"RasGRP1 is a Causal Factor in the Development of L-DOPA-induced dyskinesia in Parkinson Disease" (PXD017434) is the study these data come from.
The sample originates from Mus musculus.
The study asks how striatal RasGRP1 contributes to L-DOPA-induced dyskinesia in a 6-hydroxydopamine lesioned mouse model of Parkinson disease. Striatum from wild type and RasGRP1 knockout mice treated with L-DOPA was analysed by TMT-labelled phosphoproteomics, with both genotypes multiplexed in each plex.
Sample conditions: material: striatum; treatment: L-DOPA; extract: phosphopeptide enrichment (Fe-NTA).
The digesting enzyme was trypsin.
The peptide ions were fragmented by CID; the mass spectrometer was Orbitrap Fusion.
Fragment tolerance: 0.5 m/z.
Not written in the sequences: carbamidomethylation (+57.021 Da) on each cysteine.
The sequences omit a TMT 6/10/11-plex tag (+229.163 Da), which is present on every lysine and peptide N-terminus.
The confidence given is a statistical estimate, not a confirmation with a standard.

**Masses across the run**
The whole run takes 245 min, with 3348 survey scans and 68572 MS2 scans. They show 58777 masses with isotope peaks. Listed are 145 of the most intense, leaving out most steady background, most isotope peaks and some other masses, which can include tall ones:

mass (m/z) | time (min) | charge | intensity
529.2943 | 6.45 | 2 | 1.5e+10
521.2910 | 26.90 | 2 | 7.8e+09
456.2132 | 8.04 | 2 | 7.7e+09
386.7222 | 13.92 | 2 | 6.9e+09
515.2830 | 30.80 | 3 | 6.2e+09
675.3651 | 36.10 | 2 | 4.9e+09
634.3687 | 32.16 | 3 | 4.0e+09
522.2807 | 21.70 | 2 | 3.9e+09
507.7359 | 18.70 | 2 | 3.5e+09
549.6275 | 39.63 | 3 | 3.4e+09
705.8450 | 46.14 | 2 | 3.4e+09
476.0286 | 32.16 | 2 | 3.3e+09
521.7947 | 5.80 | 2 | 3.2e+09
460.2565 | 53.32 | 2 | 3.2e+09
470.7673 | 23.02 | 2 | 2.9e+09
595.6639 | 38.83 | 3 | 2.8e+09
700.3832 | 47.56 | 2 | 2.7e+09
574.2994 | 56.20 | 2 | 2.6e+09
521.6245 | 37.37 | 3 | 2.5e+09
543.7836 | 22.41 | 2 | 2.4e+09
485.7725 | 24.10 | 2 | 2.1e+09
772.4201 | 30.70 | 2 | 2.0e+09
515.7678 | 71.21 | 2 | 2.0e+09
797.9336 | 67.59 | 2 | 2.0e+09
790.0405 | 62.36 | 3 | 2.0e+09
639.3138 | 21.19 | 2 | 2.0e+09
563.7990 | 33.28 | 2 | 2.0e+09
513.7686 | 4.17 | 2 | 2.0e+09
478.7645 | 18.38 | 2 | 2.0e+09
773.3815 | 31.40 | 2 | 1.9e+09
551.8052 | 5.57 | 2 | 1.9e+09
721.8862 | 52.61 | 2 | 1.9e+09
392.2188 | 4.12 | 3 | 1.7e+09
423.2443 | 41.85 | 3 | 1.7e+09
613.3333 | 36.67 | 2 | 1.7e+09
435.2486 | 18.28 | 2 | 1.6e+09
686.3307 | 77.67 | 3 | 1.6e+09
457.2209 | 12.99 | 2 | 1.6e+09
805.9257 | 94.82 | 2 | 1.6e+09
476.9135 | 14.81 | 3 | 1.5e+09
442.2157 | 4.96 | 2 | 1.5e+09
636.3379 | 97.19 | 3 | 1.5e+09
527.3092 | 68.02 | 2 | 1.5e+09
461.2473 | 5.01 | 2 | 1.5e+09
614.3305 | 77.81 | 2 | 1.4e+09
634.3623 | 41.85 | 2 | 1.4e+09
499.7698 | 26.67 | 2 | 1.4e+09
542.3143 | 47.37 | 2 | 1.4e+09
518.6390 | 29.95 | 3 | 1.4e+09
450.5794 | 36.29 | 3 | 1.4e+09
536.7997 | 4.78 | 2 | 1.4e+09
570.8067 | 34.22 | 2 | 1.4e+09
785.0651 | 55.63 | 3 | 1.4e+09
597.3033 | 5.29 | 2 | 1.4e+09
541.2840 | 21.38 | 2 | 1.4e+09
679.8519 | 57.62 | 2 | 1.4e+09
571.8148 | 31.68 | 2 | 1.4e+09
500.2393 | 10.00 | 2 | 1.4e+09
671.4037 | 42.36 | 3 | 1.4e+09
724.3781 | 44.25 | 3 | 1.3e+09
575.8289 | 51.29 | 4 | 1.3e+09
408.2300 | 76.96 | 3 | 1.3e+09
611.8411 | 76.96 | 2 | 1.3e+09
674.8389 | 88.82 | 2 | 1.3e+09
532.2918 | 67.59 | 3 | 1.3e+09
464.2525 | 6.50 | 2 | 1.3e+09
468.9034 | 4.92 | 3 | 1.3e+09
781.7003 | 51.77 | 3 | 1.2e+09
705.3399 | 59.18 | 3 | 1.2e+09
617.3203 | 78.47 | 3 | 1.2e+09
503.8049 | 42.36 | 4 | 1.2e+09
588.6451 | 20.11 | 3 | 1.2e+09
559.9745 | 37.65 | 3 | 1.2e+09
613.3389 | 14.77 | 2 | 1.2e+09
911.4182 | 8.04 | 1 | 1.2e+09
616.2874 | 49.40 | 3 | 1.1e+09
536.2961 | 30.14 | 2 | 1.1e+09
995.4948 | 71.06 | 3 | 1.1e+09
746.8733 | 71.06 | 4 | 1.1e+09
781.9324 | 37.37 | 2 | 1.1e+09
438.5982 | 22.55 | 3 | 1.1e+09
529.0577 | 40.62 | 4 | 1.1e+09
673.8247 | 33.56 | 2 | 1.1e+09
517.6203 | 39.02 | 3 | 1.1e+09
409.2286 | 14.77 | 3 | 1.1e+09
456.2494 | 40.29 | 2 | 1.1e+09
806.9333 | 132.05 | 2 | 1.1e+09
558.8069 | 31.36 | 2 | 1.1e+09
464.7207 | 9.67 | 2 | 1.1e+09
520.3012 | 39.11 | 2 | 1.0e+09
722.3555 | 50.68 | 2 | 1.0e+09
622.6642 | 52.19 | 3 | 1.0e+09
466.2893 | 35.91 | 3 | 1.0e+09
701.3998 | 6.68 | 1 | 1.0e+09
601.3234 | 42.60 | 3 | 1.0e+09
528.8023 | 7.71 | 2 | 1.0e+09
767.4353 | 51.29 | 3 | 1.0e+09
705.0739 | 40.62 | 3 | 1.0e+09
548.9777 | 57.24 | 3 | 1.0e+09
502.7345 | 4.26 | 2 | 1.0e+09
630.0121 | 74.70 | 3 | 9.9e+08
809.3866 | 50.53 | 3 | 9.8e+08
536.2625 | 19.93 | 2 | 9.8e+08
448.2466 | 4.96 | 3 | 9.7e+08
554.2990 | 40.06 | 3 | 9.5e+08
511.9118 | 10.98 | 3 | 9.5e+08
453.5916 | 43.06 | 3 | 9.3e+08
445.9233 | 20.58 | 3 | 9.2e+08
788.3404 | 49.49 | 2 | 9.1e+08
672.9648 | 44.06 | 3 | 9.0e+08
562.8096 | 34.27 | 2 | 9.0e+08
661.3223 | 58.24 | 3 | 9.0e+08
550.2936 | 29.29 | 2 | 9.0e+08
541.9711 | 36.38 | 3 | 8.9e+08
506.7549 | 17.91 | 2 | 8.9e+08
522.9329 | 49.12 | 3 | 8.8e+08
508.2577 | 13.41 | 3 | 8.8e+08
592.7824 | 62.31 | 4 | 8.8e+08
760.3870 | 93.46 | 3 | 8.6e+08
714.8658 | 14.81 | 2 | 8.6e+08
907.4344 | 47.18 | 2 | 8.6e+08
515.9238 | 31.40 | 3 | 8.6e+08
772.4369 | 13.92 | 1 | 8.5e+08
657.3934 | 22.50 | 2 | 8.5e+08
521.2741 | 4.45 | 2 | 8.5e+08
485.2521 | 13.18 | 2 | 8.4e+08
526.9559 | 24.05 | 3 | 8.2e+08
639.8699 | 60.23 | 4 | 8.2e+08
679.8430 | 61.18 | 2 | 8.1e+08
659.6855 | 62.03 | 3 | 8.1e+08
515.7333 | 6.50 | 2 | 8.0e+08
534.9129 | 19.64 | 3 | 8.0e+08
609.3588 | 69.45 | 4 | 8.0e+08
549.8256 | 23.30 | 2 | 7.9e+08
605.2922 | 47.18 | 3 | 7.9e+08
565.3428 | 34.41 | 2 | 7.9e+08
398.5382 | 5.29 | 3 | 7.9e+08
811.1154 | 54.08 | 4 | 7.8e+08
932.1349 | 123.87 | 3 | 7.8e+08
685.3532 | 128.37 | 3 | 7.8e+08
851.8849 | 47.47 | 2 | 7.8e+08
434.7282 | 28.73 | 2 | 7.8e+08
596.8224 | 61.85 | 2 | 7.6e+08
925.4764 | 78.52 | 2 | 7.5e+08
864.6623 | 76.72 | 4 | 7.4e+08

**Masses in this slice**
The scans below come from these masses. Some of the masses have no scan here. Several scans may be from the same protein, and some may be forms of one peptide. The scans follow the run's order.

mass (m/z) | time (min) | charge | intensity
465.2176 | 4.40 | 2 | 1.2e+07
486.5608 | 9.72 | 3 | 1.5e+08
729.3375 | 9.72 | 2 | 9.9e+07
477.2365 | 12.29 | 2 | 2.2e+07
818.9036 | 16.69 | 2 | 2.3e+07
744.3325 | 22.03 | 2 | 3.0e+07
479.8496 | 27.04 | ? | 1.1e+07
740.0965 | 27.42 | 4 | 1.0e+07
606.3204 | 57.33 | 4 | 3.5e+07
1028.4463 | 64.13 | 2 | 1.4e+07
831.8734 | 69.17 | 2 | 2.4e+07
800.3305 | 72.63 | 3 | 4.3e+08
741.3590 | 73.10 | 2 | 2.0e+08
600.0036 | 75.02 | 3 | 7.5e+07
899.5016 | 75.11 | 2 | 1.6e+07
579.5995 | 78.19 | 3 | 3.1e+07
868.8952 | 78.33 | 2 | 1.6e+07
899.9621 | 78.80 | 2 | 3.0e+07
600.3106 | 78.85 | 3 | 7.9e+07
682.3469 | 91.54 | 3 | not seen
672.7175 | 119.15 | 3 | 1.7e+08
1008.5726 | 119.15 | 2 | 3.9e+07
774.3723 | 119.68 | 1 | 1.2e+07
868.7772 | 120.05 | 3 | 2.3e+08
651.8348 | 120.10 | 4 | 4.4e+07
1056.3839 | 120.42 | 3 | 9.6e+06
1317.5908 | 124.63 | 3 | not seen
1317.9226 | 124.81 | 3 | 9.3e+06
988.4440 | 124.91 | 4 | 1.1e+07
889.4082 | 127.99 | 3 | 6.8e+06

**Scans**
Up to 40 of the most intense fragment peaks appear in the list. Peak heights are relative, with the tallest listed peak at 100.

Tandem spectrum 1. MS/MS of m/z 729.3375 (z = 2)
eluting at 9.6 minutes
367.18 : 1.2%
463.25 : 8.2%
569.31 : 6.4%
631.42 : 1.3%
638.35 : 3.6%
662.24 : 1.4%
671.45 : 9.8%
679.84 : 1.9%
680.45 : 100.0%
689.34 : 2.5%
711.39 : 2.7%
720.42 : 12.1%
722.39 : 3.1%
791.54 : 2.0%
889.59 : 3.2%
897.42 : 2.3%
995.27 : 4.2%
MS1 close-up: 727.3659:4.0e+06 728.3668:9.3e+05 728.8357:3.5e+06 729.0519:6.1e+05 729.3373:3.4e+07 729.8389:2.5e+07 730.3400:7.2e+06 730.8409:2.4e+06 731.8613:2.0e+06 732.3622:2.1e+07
Sequence: HSDS(ph)GSDSK
Confidence in the match: 90%
Other contenders: HSDSGS(ph)DSK (prob. 5%)
The fragments leave the site open.
Annotated peaks (best match):
  367.18 b1
  463.25 y2
  569.31 b3
  638.35 b4-H3PO4
  680.45 precursor-H3PO4++
  720.42 precursor-H2O++
  722.39 y5
  791.54 y6-H3PO4
  897.42 b7-H3PO4
  995.27 b7

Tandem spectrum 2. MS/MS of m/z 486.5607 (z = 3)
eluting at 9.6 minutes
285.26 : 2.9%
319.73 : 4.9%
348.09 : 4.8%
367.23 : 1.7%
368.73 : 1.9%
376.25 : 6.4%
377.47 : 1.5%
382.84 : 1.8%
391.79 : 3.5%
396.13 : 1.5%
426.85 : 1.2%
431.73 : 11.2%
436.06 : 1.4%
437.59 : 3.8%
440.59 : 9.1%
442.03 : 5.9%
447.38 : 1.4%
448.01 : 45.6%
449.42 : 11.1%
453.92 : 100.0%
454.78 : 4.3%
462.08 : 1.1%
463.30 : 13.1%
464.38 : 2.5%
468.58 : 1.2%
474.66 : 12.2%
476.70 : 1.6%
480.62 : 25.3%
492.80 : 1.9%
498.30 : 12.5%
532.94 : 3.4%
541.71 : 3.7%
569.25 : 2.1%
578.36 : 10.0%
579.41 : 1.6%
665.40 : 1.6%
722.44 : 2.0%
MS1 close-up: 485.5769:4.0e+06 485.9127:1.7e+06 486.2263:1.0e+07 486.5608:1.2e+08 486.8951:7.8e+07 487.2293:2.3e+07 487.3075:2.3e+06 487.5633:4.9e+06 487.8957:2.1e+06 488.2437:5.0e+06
Sequence: HSDS(ph)GSDSK
Confidence in the match: 95%
Annotated peaks:
  285.26 b3++
  319.73 b4-H3PO4++
  348.09 b5-H3PO4++
  376.25 y1
  391.79 b6-H3PO4++
  431.73 b6-H2O++
  440.59 b6++
  449.42 b7-H3PO4++
  453.92 precursor-H3PO4+++
  463.30 y2
  464.38 y2 M+1
  480.62 precursor-H2O+++
  498.30 b7++
  541.71 b8++
  569.25 b3
  578.36 y3
  579.41 y3 M+1
  665.40 y4

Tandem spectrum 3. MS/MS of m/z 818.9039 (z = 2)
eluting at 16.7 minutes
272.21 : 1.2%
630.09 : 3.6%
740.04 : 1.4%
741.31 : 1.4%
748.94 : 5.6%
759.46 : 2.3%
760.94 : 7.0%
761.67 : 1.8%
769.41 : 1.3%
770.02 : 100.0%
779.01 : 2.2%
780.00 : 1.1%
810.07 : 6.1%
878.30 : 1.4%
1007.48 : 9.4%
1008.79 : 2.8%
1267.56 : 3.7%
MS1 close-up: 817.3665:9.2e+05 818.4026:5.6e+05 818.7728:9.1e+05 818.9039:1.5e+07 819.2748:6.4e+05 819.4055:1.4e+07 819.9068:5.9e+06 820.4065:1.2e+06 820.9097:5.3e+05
Sequence: QASATAPGRES(ph)PR
Confidence in the match: 60%
Annotated peaks:
  272.21 y2
  759.46 b6
  770.02 precursor-H3PO4++
  810.07 precursor-H2O++
  1267.56 b11-H3PO4

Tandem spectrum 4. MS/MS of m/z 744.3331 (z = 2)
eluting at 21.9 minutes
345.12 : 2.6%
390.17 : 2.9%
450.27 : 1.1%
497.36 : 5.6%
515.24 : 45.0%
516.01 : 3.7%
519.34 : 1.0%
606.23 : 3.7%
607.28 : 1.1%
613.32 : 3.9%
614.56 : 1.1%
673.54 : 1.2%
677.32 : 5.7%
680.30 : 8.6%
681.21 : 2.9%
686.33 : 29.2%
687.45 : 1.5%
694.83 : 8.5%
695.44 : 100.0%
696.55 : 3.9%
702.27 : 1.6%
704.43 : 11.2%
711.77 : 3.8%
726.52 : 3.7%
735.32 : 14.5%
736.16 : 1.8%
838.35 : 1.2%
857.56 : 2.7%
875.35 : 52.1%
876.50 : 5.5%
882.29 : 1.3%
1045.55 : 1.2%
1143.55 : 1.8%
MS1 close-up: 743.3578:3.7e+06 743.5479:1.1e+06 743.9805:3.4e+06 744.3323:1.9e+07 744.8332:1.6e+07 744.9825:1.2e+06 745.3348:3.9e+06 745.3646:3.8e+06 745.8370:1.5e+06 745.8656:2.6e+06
Sequence: DST(ph)PTASESQR
Confidence in the match: 75%
Other contenders: DS(ph)TPTASESQR (prob. 20%)
The fragments leave the site open.
Annotated peaks (best match):
  345.12 b1
  390.17 y3
  515.24 b3-H3PO4
  606.23 y5
  607.28 y5 M+1
  613.32 b3
  677.32 y6
  695.44 precursor-H3PO4++
  735.32 precursor-H2O++
  875.35 y8
  876.50 y8 M+1
  1045.55 y10-H3PO4

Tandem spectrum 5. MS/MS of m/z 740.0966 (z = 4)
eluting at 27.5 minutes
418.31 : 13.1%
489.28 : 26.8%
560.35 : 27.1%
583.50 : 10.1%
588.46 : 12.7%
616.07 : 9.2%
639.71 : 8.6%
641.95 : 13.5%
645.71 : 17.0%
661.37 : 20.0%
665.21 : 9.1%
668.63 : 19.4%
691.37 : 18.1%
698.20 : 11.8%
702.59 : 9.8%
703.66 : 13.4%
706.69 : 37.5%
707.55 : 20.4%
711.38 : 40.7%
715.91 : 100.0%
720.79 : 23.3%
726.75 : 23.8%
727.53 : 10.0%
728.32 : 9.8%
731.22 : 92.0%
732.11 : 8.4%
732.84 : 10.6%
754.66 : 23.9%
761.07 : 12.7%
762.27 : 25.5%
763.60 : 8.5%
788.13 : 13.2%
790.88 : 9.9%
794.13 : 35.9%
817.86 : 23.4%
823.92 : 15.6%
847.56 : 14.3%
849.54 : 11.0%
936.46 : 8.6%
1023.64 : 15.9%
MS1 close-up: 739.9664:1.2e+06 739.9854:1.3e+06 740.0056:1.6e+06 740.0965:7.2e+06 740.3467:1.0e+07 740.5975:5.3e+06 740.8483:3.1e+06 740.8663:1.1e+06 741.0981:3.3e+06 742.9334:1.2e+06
Sequence: HSDSGSDSKHDAT(ph)ASSSTTAAATAR
Confidence in the match: 15%
Other contenders: HSDSGS(ph)DSKHDATASSSTTAAATAR (prob. 15%); HS(ph)DSGSDSKHDATASSSTTAAATAR (prob. 15%); HSDSGSDS(ph)KHDATASSSTTAAATAR (prob. 15%)
The fragments leave the site open.
Annotated peaks (best match):
  418.31 y4
  489.28 y5
  560.35 y6
  661.37 y7
  715.91 precursor-H3PO4++++
  731.22 y15++
  849.54 y9
  936.46 y10
  1023.64 y11

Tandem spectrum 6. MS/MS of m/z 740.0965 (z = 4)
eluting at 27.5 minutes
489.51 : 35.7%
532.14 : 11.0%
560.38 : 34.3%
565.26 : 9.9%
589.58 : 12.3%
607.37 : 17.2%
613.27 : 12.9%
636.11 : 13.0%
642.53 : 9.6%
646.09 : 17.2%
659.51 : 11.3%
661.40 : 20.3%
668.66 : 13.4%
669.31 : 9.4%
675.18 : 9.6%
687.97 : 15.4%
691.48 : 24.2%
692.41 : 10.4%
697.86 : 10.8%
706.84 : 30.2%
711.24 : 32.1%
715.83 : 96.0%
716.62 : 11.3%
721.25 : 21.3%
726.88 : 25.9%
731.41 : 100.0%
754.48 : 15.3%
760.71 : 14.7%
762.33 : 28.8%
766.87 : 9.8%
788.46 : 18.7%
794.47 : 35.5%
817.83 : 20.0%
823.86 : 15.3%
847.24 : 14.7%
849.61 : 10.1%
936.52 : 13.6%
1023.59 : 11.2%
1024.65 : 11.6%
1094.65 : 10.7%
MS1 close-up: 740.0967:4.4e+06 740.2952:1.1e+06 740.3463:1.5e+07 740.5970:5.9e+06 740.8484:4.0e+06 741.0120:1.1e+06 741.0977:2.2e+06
Sequence: HSDSGSDS(ph)KHDATASSSTTAAATAR
Confidence in the match: 20%
Other contenders: HSDSGSDSKHDAT(ph)ASSSTTAAATAR (prob. 15%); HSDSGS(ph)DSKHDATASSSTTAAATAR (prob. 15%); HS(ph)DSGSDSKHDATASSSTTAAATAR (prob. 15%)
The fragments leave the site open.
Annotated peaks (best match):
  489.51 y5
  560.38 y6
  661.40 y7
  691.48 y15++
  715.83 precursor-H3PO4++++
  762.33 y8 or y21-H2O+++
  849.61 y9
  936.52 y10
  1023.59 y11
  1094.65 y12

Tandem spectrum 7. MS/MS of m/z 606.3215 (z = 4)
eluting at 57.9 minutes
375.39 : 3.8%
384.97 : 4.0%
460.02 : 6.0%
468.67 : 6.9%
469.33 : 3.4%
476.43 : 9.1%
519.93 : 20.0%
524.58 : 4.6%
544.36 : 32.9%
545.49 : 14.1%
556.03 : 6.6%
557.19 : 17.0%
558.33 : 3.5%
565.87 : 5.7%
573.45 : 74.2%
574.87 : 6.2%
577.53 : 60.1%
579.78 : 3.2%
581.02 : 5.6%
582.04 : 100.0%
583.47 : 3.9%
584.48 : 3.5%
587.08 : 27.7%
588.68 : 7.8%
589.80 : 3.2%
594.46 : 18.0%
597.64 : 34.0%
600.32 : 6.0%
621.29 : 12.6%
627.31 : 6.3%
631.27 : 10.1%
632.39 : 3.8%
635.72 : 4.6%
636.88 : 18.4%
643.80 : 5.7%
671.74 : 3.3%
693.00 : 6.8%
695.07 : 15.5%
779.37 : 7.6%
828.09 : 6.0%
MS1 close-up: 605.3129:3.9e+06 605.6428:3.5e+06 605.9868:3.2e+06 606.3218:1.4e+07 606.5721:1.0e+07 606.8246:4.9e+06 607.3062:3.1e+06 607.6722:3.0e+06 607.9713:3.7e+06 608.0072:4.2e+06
Sequence: SQQQLHSPALS(ph)PAHSPAK
Confidence in the match: 80%
Other contenders: SQQQLHS(ph)PALSPAHSPAK (prob. 10%)
The fragments leave the site open.
Annotated peaks (best match):
  476.43 b6++
  519.93 b7++
  544.36 y3
  545.49 y3 M+1
  573.45 b3
  582.04 precursor-H3PO4++++
  631.27 y4
  632.39 y4 M+1
  693.00 y11++
  695.07 b11-H3PO4++
  828.09 b13++

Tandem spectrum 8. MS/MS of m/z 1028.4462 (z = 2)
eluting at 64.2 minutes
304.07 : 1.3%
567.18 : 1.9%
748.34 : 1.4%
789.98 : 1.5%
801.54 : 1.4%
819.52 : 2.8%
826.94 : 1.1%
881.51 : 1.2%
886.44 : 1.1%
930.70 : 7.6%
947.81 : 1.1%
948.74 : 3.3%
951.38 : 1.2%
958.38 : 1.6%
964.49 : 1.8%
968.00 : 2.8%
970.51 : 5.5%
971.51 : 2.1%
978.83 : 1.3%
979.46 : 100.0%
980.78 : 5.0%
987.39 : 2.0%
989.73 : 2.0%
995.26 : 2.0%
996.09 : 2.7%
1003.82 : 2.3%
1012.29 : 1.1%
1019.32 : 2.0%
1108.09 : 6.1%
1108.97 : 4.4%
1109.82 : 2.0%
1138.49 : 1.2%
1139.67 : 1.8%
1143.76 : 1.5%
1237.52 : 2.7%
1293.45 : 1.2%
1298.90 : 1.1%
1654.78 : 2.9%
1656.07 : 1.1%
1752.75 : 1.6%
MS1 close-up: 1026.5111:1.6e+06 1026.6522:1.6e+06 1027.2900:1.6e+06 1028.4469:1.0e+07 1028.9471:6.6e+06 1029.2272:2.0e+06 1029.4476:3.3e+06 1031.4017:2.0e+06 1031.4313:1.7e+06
Sequence: YYGVS(ph)SRDAAEEDER
Confidence in the match: 30%
Other contenders: YYGVSS(ph)RDAAEEDER (prob. 25%)
The fragments leave the site open.
Annotated peaks (best match):
  748.34 y6
  979.46 precursor-H3PO4++
  1019.32 precursor-H2O++
  1139.67 b8-H3PO4
  1237.52 b8
  1654.78 b13-H3PO4
  1752.75 b13

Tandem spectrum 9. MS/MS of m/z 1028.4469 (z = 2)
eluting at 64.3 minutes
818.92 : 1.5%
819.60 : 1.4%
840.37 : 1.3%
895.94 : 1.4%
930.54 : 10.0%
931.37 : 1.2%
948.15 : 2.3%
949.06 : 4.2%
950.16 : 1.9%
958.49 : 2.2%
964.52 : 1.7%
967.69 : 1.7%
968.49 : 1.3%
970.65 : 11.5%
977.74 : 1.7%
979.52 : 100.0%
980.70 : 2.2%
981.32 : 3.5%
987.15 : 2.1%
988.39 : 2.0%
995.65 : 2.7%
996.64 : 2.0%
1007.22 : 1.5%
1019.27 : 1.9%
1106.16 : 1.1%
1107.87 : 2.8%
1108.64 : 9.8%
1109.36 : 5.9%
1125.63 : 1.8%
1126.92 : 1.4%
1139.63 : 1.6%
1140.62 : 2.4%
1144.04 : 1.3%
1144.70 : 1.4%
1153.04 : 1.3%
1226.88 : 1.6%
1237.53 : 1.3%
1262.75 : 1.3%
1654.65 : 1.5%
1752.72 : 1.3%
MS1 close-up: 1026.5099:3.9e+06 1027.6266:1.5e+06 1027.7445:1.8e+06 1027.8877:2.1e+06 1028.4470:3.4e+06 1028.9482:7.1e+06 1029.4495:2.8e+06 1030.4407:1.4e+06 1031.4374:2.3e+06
Sequence: YYGVS(ph)SRDAAEEDER
Confidence in the match: 30%
Other contenders: YYGVSS(ph)RDAAEEDER (prob. 25%)
The fragments leave the site open.
Annotated peaks (best match):
  979.52 precursor-H3PO4++
  1139.63 b8-H3PO4

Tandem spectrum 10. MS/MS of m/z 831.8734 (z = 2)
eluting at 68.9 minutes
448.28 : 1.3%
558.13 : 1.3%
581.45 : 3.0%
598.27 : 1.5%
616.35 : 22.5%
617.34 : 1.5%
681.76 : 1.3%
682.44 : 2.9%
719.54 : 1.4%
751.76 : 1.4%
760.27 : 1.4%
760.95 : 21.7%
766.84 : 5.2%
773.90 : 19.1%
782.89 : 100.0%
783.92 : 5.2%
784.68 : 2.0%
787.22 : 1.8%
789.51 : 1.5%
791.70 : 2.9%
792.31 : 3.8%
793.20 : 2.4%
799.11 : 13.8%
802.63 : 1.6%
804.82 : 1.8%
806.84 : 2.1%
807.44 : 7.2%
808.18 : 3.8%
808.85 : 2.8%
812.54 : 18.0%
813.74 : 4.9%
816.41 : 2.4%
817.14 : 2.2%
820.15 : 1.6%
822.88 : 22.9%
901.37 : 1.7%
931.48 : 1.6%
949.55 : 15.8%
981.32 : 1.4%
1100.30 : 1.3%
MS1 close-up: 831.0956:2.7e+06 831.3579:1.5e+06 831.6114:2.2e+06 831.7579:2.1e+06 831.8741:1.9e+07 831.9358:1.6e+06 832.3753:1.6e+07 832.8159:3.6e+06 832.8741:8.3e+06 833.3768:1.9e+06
Sequence: GYMTPTS(ph)PAGSER
Confidence in the match: 85%
Other contenders: GYMT(ph)PTSPAGSER (prob. 10%); GYMTPT(ph)SPAGSER (prob. 5%)
The fragments leave the site open.
Annotated peaks (best match):
  581.45 b3
  616.35 y6
  617.34 y6 M+1
  682.44 b4
  782.89 precursor-H3PO4++
  822.88 precursor-H2O++
  949.55 b7-H3PO4

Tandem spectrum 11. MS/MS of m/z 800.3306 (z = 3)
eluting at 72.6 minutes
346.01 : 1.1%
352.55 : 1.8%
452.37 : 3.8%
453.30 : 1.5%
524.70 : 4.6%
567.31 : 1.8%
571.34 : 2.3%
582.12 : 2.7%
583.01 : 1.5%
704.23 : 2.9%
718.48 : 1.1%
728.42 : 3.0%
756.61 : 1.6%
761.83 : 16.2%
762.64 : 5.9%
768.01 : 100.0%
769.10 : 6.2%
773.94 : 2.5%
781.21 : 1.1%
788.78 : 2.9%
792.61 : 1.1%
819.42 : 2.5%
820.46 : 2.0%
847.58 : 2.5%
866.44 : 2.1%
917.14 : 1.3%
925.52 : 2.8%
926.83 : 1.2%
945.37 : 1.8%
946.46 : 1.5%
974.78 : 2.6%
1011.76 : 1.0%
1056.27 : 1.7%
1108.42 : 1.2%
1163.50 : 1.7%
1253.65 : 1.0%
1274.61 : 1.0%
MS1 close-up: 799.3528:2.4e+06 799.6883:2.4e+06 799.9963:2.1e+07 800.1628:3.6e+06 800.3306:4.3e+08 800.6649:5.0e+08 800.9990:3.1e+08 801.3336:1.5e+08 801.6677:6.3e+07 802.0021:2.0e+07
Sequence: SQGS(ph)FEYQDTQDHDYGGR
Confidence in the match: 65%
Other contenders: S(ph)QGSFEYQDTQDHDYGGR (prob. 30%)
The fragments leave the site open.
Annotated peaks (best match):
  452.37 y4
  453.30 y4 M+1
  524.70 y9++
  571.34 b4-H3PO4
  582.12 y10++
  704.23 y6
  768.01 precursor-H3PO4+++
  819.42 y7
  847.58 b6-H3PO4
  925.52 b14-H3PO4++
  974.78 b14++
  1163.50 y10
  1253.65 b9-H3PO4

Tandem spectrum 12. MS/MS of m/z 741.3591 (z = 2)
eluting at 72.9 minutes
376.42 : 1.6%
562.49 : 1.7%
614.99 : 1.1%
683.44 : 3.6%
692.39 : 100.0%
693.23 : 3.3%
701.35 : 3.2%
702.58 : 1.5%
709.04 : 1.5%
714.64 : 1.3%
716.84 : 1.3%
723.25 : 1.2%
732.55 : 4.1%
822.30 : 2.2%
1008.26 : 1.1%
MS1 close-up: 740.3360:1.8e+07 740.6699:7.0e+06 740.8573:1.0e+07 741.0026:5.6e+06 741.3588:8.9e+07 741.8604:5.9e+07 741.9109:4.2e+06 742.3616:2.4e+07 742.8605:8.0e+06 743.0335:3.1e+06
Sequence: MAS(ph)AYSGEK
Confidence in the match: 50%
Other contenders: MASAYS(ph)GEK (prob. 40%)
The fragments leave the site open.
Annotated peaks (best match):
  692.39 precursor-H3PO4++
  732.55 precursor-H2O++
  822.30 b6-H3PO4

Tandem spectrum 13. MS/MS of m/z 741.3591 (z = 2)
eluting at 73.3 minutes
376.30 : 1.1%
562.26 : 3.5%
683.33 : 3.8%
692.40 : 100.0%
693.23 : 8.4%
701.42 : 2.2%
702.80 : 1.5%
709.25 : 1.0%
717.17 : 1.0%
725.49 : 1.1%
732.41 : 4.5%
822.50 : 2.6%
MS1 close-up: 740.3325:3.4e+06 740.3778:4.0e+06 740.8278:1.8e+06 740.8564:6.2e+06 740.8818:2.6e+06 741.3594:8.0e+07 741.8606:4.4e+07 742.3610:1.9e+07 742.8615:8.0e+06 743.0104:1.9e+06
Sequence: MAS(ph)AYSGEK
Confidence in the match: 45%
Other contenders: MASAYS(ph)GEK (prob. 40%)
The fragments leave the site open.
Annotated peaks (best match):
  376.30 y1
  562.26 y3
  692.40 precursor-H3PO4++
  732.41 precursor-H2O++
  822.50 b6-H3PO4

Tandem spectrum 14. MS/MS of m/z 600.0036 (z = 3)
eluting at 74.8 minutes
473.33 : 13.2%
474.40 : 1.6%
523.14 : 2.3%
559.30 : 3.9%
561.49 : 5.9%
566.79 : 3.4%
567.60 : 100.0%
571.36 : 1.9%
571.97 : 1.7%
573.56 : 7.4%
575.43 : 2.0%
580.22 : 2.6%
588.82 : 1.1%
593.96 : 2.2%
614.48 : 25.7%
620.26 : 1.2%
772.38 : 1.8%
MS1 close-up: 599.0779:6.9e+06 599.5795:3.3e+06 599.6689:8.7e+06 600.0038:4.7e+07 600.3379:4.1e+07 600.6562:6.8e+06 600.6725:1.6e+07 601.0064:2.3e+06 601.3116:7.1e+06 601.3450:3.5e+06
Sequence: DVDKELS(ph)PK
Confidence in the match: 99%
Annotated peaks:
  473.33 y2
  474.40 y2 M+1
  559.30 b3
  567.60 precursor-H3PO4+++
  614.48 b7-H3PO4++

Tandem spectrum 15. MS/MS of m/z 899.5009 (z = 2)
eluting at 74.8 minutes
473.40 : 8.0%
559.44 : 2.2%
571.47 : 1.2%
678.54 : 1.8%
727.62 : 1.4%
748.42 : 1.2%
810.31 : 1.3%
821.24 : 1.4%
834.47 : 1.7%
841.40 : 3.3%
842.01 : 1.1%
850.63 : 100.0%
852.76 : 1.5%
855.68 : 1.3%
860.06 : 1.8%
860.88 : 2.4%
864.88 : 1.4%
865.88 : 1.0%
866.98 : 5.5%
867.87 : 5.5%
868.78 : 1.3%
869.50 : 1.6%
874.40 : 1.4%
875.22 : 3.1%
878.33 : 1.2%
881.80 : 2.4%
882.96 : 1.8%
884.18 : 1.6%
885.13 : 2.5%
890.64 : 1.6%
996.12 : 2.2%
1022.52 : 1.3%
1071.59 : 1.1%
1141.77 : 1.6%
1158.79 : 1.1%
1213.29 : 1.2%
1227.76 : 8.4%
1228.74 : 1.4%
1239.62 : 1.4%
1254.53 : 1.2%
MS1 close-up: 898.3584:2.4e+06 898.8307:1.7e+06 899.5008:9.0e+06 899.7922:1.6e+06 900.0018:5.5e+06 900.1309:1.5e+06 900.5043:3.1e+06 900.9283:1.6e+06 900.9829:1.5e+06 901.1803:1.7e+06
Sequence: DVDKELS(ph)PK
Confidence in the match: 90%
Annotated peaks:
  473.40 y2
  559.44 b3
  850.63 precursor-H3PO4++
  1227.76 b7-H3PO4
  1228.74 b7-H3PO4 M+1

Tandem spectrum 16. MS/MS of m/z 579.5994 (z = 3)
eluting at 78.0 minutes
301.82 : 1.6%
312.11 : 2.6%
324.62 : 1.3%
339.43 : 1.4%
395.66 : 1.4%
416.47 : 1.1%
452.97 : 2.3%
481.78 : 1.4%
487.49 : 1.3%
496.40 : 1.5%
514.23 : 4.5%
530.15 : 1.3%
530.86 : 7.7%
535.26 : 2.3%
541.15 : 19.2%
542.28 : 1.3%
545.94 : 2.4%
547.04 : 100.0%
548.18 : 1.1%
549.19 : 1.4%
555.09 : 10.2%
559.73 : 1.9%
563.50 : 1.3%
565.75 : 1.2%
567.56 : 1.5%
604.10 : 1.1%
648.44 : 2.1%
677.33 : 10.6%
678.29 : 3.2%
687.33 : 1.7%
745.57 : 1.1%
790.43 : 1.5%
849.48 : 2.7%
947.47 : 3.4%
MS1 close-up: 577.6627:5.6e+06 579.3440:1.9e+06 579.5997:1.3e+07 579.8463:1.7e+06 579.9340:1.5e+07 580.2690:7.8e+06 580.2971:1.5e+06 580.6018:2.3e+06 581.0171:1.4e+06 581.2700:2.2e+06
Sequence: YSS(ph)VSNIYSDHR
Confidence in the match: 40%
Other contenders: YS(ph)SVSNIYSDHR (prob. 35%); YSSVS(ph)NIYSDHR (prob. 20%)
The fragments leave the site open.
Annotated peaks (best match):
  312.11 y2
  452.97 y7++
  514.23 y4
  530.86 b7++
  545.94 y9++
  547.04 precursor-H3PO4+++
  648.44 b4-H3PO4
  677.33 y5
  678.29 y5 M+1
  790.43 y6
  849.48 b6-H3PO4
  947.47 b6

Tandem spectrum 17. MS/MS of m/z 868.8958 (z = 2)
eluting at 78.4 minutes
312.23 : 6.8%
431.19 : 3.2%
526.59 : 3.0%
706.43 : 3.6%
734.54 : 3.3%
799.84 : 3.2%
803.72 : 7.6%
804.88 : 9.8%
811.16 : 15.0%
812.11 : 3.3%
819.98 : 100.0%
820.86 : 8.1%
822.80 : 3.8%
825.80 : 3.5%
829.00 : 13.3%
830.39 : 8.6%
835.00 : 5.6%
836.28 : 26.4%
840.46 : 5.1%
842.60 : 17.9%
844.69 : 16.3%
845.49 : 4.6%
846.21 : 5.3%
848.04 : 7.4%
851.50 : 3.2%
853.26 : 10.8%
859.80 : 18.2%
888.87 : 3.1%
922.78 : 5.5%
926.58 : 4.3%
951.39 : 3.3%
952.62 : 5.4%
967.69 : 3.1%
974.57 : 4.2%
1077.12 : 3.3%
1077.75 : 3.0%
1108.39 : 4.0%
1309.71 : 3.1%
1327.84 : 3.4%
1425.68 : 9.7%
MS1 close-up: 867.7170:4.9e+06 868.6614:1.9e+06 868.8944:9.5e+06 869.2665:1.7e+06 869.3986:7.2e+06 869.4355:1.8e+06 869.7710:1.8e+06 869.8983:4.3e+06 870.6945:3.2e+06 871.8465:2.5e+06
Sequence: YSS(ph)VSNIYSDHR
Confidence in the match: 20%
Other contenders: YS(ph)SVSNIYSDHR (prob. 15%); YSSVSNIYS(ph)DHR (prob. 15%); YSSVS(ph)NIYSDHR (prob. 5%)
The fragments leave the site open.
Annotated peaks (best match):
  312.23 y2
  819.98 precursor-H3PO4++
  859.80 precursor-H2O++
  974.57 y8-NH3
  1327.84 b10-H3PO4
  1425.68 b10

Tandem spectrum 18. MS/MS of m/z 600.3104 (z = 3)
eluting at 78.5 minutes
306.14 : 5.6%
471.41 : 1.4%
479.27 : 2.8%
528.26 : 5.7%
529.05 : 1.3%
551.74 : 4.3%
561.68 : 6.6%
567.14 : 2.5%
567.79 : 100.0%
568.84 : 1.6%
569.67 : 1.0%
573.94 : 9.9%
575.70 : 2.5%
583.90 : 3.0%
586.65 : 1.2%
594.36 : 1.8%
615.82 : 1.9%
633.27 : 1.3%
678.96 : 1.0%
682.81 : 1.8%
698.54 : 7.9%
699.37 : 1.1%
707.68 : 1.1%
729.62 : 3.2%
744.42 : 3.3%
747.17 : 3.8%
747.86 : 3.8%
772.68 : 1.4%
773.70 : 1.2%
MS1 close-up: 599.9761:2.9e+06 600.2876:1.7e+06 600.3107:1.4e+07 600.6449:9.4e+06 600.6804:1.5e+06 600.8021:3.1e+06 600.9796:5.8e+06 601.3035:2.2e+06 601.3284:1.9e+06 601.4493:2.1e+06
Sequence: DGS(ph)KEPIVEMR
Confidence in the match: 99%
Annotated peaks:
  306.14 y2
  479.27 b5-H3PO4++
  567.79 precursor-H3PO4+++
  698.54 b9-H3PO4++
  744.42 y6

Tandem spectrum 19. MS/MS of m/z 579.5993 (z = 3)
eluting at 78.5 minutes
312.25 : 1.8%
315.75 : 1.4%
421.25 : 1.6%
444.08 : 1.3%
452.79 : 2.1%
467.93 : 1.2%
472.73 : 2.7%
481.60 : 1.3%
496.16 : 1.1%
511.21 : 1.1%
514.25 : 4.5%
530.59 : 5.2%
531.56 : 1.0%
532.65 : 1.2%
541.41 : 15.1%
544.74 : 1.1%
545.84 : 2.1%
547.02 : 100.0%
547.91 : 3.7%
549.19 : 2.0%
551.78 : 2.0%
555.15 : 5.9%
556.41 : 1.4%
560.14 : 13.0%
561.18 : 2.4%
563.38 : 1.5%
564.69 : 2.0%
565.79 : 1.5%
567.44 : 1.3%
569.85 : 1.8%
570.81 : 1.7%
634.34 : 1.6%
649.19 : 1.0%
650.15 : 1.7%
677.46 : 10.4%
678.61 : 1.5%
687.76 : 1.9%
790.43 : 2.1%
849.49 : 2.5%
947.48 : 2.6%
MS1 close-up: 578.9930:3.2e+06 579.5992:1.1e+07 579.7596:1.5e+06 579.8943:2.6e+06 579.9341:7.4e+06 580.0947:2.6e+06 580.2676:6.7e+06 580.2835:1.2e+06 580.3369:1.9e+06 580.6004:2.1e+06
Sequence: YS(ph)SVSNIYSDHR
Confidence in the match: 45%
Other contenders: YSS(ph)VSNIYSDHR (prob. 35%); YSSVS(ph)NIYSDHR (prob. 20%)
The fragments leave the site open.
Annotated peaks (best match):
  452.79 y7++
  514.25 y4
  545.84 y9++
  547.02 precursor-H3PO4+++
  549.19 b3-H3PO4
  560.14 b2
  561.18 b2 M+1
  677.46 y5
  678.61 y5 M+1
  790.43 y6
  849.49 b6-H3PO4
  947.48 b6

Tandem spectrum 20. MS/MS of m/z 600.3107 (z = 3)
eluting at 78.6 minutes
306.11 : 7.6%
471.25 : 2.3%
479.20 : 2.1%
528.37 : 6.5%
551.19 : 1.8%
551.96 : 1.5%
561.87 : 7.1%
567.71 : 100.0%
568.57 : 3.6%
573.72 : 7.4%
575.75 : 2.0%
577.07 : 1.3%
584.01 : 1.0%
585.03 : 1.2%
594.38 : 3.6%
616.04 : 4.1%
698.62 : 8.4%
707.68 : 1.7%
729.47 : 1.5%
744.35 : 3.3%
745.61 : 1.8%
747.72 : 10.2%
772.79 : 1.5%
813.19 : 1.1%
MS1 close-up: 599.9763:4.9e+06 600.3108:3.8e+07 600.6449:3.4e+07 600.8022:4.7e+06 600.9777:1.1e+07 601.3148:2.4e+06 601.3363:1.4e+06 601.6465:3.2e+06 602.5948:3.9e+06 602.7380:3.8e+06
Sequence: DGS(ph)KEPIVEMR
Confidence in the match: 99%
Annotated peaks:
  306.11 y2
  471.25 b3-H3PO4
  479.20 b5-H3PO4++
  567.71 precursor-H3PO4+++
  594.38 precursor-H2O+++
  616.04 y8++
  698.62 b9-H3PO4++
  744.35 y6
  747.72 b9++

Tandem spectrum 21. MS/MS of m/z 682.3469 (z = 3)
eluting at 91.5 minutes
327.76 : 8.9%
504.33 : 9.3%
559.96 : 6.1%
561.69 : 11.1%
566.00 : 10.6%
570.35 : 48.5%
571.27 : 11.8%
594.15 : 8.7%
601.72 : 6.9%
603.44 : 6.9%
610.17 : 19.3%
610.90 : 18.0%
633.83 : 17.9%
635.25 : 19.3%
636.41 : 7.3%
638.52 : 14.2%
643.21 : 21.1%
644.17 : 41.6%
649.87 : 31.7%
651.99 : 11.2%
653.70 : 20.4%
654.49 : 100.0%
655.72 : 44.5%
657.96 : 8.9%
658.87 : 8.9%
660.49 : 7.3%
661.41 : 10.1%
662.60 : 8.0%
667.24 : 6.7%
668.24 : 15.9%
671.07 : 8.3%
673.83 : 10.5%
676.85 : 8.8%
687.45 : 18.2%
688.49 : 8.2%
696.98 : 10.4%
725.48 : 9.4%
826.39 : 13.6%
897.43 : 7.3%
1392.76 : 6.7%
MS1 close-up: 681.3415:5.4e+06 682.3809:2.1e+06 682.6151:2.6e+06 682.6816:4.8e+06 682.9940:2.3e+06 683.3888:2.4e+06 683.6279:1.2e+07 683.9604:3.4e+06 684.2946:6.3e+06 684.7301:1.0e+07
Sequence: ATS(ph)VPGPTQATAPPEVGR
Confidence in the match: 50%
Other contenders: AT(ph)SVPGPTQATAPPEVGR (prob. 35%)
The fragments leave the site open.
Annotated peaks (best match):
  327.76 y6++
  504.33 y10-H2O++
  561.69 b10-H3PO4++
  566.00 b9-H2O++
  570.35 b4-H3PO4
  571.27 b4-H3PO4 M+1
  603.44 y12-H2O++
  610.17 b10++
  649.87 precursor-H3PO4+++
  651.99 b11-H2O++
  654.49 y6
  667.24 b5-H3PO4
  668.24 b4
  687.45 b12-H2O++
  725.48 y7
  826.39 y8
  897.43 y9

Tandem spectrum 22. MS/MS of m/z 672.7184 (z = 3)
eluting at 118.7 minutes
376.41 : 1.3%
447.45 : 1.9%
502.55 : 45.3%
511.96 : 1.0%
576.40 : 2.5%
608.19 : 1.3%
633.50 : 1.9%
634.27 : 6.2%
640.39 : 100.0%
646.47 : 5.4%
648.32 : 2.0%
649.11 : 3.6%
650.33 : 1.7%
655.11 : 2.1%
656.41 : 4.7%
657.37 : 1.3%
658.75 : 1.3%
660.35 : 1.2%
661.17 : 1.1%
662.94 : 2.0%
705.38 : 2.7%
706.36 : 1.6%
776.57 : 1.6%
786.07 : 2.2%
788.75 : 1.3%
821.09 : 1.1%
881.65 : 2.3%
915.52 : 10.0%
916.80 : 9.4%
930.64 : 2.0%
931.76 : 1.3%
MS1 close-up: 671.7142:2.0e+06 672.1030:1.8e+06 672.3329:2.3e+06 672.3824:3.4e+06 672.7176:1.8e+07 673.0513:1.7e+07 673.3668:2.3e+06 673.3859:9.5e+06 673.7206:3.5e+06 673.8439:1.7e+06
Sequence: ISKFS(ph)PIEEAK
Confidence in the match: 90%
Other contenders: IS(ph)KFSPIEEAK (prob. 10%)
The fragments leave the site open.
Annotated peaks (best match):
  502.55 b5-H3PO4++
  576.40 y3
  640.39 precursor-H3PO4+++
  656.41 b7++
  705.38 y4
  706.36 y4 M+1
  915.52 y6
  916.80 b4-H2O

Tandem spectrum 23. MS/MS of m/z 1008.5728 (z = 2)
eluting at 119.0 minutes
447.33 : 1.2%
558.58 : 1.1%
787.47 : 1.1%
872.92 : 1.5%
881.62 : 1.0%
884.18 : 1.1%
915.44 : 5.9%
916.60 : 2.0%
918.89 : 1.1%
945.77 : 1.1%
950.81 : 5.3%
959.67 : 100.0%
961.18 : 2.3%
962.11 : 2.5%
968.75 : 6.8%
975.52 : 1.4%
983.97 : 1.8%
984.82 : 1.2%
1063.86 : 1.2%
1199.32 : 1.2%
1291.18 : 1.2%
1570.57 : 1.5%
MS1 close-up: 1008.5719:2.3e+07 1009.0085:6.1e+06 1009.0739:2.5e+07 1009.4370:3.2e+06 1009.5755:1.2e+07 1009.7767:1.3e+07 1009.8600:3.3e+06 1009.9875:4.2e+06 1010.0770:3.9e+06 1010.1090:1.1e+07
Sequence: ISKFS(ph)PIEEAK
Confidence in the match: 85%
Annotated peaks:
  447.33 y2
  915.44 y6
  959.67 precursor-H3PO4++

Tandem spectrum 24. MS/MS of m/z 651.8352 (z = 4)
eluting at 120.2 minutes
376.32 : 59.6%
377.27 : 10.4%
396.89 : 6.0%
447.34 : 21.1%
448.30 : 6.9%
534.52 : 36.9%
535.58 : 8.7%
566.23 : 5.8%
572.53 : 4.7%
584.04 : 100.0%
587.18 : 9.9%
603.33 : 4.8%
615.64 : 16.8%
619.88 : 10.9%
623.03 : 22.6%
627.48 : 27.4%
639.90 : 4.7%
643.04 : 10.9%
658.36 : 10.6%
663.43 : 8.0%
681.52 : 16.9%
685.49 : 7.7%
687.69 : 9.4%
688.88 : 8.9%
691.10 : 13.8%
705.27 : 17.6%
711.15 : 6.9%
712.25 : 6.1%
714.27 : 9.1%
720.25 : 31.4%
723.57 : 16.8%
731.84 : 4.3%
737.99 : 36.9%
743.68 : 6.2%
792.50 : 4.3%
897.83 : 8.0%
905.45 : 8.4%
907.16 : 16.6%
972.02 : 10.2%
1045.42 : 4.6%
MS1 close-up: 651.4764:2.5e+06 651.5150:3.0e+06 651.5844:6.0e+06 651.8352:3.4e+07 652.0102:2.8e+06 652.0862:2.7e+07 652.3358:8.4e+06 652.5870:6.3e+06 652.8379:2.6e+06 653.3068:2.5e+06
Sequence: SLS(ph)DPKPLS(ph)PTAEESAK
Confidence in the match: 60%
Other contenders: S(ph)LSDPKPLS(ph)PTAEESAK (prob. 30%)
The fragments leave the site open.
Annotated peaks (best match):
  376.32 y1
  377.27 y1 M+1
  396.89 y5++
  447.34 y2
  448.30 y2 M+1
  534.52 y3
  535.58 y3 M+1
  584.04 b6++
  627.48 precursor-H3PO4++++
  639.90 b8-H3PO4++
  663.43 y4
  720.25 y11++
  723.57 b9-H3PO4++
  792.50 y5
  907.16 b12++

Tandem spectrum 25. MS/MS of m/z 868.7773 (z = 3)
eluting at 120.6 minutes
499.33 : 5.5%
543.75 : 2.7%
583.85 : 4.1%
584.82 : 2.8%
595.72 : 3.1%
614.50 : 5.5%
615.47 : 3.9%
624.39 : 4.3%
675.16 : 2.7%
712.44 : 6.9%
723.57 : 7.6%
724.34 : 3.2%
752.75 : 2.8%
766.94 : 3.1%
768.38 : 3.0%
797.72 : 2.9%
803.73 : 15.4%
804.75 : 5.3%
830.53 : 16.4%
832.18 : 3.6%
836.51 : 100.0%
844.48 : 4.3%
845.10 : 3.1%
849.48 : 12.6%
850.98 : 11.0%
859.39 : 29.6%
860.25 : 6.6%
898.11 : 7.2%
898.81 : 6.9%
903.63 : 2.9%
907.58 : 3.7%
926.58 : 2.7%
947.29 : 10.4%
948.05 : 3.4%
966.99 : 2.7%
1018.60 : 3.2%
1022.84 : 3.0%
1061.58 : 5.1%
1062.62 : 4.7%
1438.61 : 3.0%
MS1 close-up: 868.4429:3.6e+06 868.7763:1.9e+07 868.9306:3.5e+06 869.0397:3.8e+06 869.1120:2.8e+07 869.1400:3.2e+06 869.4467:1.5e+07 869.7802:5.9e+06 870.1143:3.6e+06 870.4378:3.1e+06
Sequence: SLS(ph)DPKPLS(ph)PTAEESAK
Confidence in the match: 40%
Other contenders: S(ph)LSDPKPLS(ph)PTAEESAK (prob. 35%); SLS(ph)DPKPLSPTAEES(ph)AK (prob. 5%); S(ph)LSDPKPLSPTAEES(ph)AK (prob. 5%)
The fragments leave the site open.
Annotated peaks (best match):
  499.33 b3-H3PO4
  712.44 b4
  723.57 b9-H3PO4++
  836.51 precursor-H3PO4+++
  849.48 y12-H3PO4++
  947.29 y13++
  1061.58 y8
  1438.61 y11

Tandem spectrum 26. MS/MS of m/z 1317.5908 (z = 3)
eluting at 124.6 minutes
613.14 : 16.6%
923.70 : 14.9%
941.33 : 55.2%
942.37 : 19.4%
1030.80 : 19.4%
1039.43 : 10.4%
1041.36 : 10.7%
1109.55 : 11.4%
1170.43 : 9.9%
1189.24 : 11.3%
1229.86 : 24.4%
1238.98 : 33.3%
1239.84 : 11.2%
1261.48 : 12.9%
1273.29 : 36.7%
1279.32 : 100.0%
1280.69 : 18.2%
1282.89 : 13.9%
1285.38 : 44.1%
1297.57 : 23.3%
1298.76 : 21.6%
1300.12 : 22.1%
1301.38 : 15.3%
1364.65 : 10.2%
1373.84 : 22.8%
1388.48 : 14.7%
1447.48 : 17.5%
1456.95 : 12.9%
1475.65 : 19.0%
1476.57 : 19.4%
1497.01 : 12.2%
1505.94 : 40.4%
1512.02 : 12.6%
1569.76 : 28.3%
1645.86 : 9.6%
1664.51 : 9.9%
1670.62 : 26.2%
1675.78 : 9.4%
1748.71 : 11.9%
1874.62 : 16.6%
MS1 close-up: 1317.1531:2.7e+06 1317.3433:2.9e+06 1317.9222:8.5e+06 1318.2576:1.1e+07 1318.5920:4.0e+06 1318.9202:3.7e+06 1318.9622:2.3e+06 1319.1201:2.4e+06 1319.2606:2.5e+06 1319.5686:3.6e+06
Sequence: GEHSSTLPASTPSYTSGTSPTSLSSLEEDSDSS(ph)PSR
Confidence in the match: 50%
Other contenders: GEHSSTLPASTPSYTSGTSPTSLSSLEEDSDSSPS(ph)R (prob. 15%); GEHSSTLPASTPSYTSGTSPTSLSSLEEDSDS(ph)SPSR (prob. 10%); GEHSSTLPASTPSYTSGTSPTSLSSLEEDS(ph)DSSPSR (prob. 10%)
The fragments leave the site open.
Annotated peaks (best match):
  613.14 y5
  941.33 b7
  942.37 b7 M+1
  1039.43 b19++
  1041.36 y9-H2O
  1109.55 b9
  1238.98 b23++
  1273.29 b24-H2O++
  1279.32 y24++
  1285.38 precursor-H3PO4+++
  1297.57 b11
  1298.76 b11 M+1
  1301.38 y11
  1388.48 y12
  1456.95 y28++
  1475.65 y13
  1476.57 y13 M+1
  1497.01 y29-NH3++ or y29-H2O++
  1505.94 y29++
  1675.78 y15

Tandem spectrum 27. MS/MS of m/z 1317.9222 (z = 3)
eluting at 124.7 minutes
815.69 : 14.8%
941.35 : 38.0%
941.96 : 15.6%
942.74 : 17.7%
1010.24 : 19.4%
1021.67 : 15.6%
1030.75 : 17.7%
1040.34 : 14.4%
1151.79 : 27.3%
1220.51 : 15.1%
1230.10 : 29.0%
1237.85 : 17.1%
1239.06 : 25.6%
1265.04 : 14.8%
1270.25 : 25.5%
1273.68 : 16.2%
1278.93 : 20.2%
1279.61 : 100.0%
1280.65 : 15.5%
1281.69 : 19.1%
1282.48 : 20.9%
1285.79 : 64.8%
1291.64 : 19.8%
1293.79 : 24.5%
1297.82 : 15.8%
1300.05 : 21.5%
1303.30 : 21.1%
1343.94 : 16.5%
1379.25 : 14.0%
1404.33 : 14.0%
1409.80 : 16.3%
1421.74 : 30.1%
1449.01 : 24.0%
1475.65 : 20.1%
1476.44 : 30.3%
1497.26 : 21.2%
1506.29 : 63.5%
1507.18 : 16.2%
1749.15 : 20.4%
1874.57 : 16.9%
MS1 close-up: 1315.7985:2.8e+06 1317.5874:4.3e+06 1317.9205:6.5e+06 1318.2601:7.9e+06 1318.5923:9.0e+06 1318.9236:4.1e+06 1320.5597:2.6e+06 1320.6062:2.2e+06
Sequence: GEHSSTLPASTPSYTSGTSPTSLSSLEEDSDSS(ph)PSR isolated at M+1
Confidence in the match: 20%
Other contenders: GEHSSTLPASTPSYTSGTS(ph)PTSLSSLEEDSDSSPSR isolated at M+1 (prob. 5%); GEHSSTLPASTPSYTSGTSPTSLSSLEEDSDS(ph)SPSR isolated at M+1 (prob. 5%); GEHSSTLPASTPSYTSGTSPTSLSSLEEDS(ph)DSSPSR isolated at M+1 (prob. 5%)
The fragments leave the site open.
Annotated peaks (best match):
  941.35 b7
  1239.06 b23++
  1270.25 y24-H2O++
  1278.93 y24++ or y25-H3PO4++
  1282.48 b24++
  1297.82 b11
  1421.74 y27++
  1475.65 y13

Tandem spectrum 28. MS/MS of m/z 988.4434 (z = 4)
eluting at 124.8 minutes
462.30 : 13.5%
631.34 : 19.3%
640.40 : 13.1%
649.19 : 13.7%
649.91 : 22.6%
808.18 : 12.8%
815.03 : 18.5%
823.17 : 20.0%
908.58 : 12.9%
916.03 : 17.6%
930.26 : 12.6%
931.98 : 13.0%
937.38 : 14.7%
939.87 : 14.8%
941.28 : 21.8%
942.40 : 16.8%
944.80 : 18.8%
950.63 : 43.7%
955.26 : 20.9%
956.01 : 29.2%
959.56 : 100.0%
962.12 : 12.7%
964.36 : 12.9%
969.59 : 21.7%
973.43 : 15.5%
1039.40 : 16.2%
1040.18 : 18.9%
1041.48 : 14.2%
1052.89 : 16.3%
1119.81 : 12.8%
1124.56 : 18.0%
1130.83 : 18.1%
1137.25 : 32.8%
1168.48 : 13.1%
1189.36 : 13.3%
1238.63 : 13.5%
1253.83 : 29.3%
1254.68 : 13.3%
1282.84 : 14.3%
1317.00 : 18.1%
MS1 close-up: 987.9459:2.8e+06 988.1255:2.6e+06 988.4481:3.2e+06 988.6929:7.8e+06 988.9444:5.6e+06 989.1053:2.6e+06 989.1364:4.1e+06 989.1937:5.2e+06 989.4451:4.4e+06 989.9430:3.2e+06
Sequence: GEHSSTLPASTPSYTSGTSPTSLSSLEEDSDSS(ph)PSR
Confidence in the match: 45%
Other contenders: GEHSSTLPASTPSYTSGTSPTSLSSLEEDSDS(ph)SPSR (prob. 10%); GEHSSTLPASTPSYTSGTSPTSLSSLEEDSDSSPS(ph)R (prob. 10%); GEHSSTLPASTPSYTSGTSPTSLSSLEEDS(ph)DSSPSR (prob. 10%)
The fragments leave the site open.
Annotated peaks (best match):
  640.40 b4
  823.17 b14++
  930.26 y8
  931.98 y18-H3PO4++
  937.38 y17++
  964.36 precursor-H3PO4++++
  1039.40 b19++
  1238.63 b23++

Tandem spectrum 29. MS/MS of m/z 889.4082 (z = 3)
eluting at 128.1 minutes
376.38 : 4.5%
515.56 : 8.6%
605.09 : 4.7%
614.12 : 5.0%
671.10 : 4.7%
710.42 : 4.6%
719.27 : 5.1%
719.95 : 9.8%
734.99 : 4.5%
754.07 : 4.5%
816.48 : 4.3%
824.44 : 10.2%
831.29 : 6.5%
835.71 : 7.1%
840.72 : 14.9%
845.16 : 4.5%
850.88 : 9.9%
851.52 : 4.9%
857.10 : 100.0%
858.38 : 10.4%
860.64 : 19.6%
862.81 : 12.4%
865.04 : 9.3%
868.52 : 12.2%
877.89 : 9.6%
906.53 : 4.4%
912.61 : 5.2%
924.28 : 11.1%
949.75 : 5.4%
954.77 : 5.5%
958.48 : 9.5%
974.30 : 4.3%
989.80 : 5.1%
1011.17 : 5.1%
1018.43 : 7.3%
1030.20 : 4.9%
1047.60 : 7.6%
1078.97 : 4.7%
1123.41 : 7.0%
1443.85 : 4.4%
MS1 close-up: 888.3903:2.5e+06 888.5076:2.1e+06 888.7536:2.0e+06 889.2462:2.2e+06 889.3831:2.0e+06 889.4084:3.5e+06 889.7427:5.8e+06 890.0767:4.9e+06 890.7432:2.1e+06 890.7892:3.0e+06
Sequence: LYSSM(ox)S(ph)DTNLAEAGLNYHAQR
Confidence in the match: 20%
Other contenders: LYS(ph)SM(ox)SDTNLAEAGLNYHAQR (prob. 15%); LYSS(ph)M(ox)SDTNLAEAGLNYHAQR (prob. 15%); LYSSM(ox)SDT(ph)NLAEAGLNYHAQR (prob. 5%)
The fragments leave the site open.
Annotated peaks (best match):
  515.56 y9++
  710.42 b10-H2O++
  719.27 b10++
  857.10 precursor-H3PO4+++
  958.48 y8

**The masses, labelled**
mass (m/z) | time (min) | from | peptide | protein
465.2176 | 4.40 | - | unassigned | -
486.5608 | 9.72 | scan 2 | HSDS(ph)GSDSK | Bsn
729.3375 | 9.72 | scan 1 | HSDS(ph)GSDSK (site uncertain) | Bsn
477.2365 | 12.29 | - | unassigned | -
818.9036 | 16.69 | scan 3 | QASATAPGRES(ph)PR (uncertain) | Bsn, if the peptide is right
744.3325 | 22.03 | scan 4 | DST(ph)PTASESQR (site uncertain) | Bsn
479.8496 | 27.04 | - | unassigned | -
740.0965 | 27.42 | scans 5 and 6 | HSDSGSDS(ph)KHDATASSSTTAAATAR (only a guess) | Bsn, if the peptide is right
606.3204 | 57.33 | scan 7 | SQQQLHSPALS(ph)PAHSPAK (site uncertain) | Bsn
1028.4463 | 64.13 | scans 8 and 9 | YYGVS(ph)SRDAAEEDER (only a guess) | Bsn, if the peptide is right
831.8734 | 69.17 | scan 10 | GYMTPTS(ph)PAGSER (site uncertain) | Bsn
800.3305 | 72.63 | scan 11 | SQGS(ph)FEYQDTQDHDYGGR (site uncertain) | Bsn
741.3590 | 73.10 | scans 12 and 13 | MAS(ph)AYSGEK (site uncertain) | Bsn
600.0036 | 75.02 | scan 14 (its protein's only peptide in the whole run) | DVDKELS(ph)PK | Clvs2 (rests on one peptide)
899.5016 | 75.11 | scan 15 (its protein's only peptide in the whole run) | DVDKELS(ph)PK | Clvs2 (rests on one peptide)
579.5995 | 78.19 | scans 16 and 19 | YS(ph)SVSNIYSDHR (site uncertain) | Bsn
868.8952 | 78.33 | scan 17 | YSS(ph)VSNIYSDHR (only a guess) | Bsn, if the peptide is right
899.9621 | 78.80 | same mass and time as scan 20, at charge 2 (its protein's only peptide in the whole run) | DGS(ph)KEPIVEMR | Ncam2 (rests on one peptide)
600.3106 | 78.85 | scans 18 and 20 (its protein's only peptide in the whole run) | DGS(ph)KEPIVEMR | Ncam2 (rests on one peptide)
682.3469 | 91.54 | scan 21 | ATS(ph)VPGPTQATAPPEVGR (site uncertain) | Bsn
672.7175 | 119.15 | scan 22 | ISKFS(ph)PIEEAK (site uncertain) | Bsn
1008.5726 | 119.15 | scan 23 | ISKFS(ph)PIEEAK | Bsn
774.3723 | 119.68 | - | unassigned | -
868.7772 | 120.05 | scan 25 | SLS(ph)DPKPLS(ph)PTAEESAK (site uncertain) | Bsn
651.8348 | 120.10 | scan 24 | SLS(ph)DPKPLS(ph)PTAEESAK (site uncertain) | Bsn
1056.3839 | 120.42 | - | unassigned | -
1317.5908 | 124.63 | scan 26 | GEHSSTLPASTPSYTSGTSPTSLSSLEEDSDSS(ph)PSR (site uncertain) | Bsn
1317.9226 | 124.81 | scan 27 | GEHSSTLPASTPSYTSGTSPTSLSSLEEDSDSS(ph)PSR isolated at M+1 (only a guess) | Bsn, if the peptide is right
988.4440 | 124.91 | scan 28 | GEHSSTLPASTPSYTSGTSPTSLSSLEEDSDSS(ph)PSR (only a guess) | Bsn, if the peptide is right
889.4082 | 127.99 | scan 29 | LYSSM(ox)S(ph)DTNLAEAGLNYHAQR (only a guess) | Bsn, if the peptide is right

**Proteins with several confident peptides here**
- Scans 1, 2, 4, 7, 10, 11, 12, 13, 16, 19, 21, 22, 23, 24, 25 and 26: 11 peptides of Protein bassoon (Bsn, O88737). These scans cover residues 235-252, 282-299, 987-1022, 1233-1250, 1401-1413, 2066-2077, 2644-2652, 2858-2874, 3252-3262, 3378-3388 and 3455-3463 of its 3942 residues. Scans 3, 5, 6, 8, 9, 17, 27, 28 and 29 may belong here too.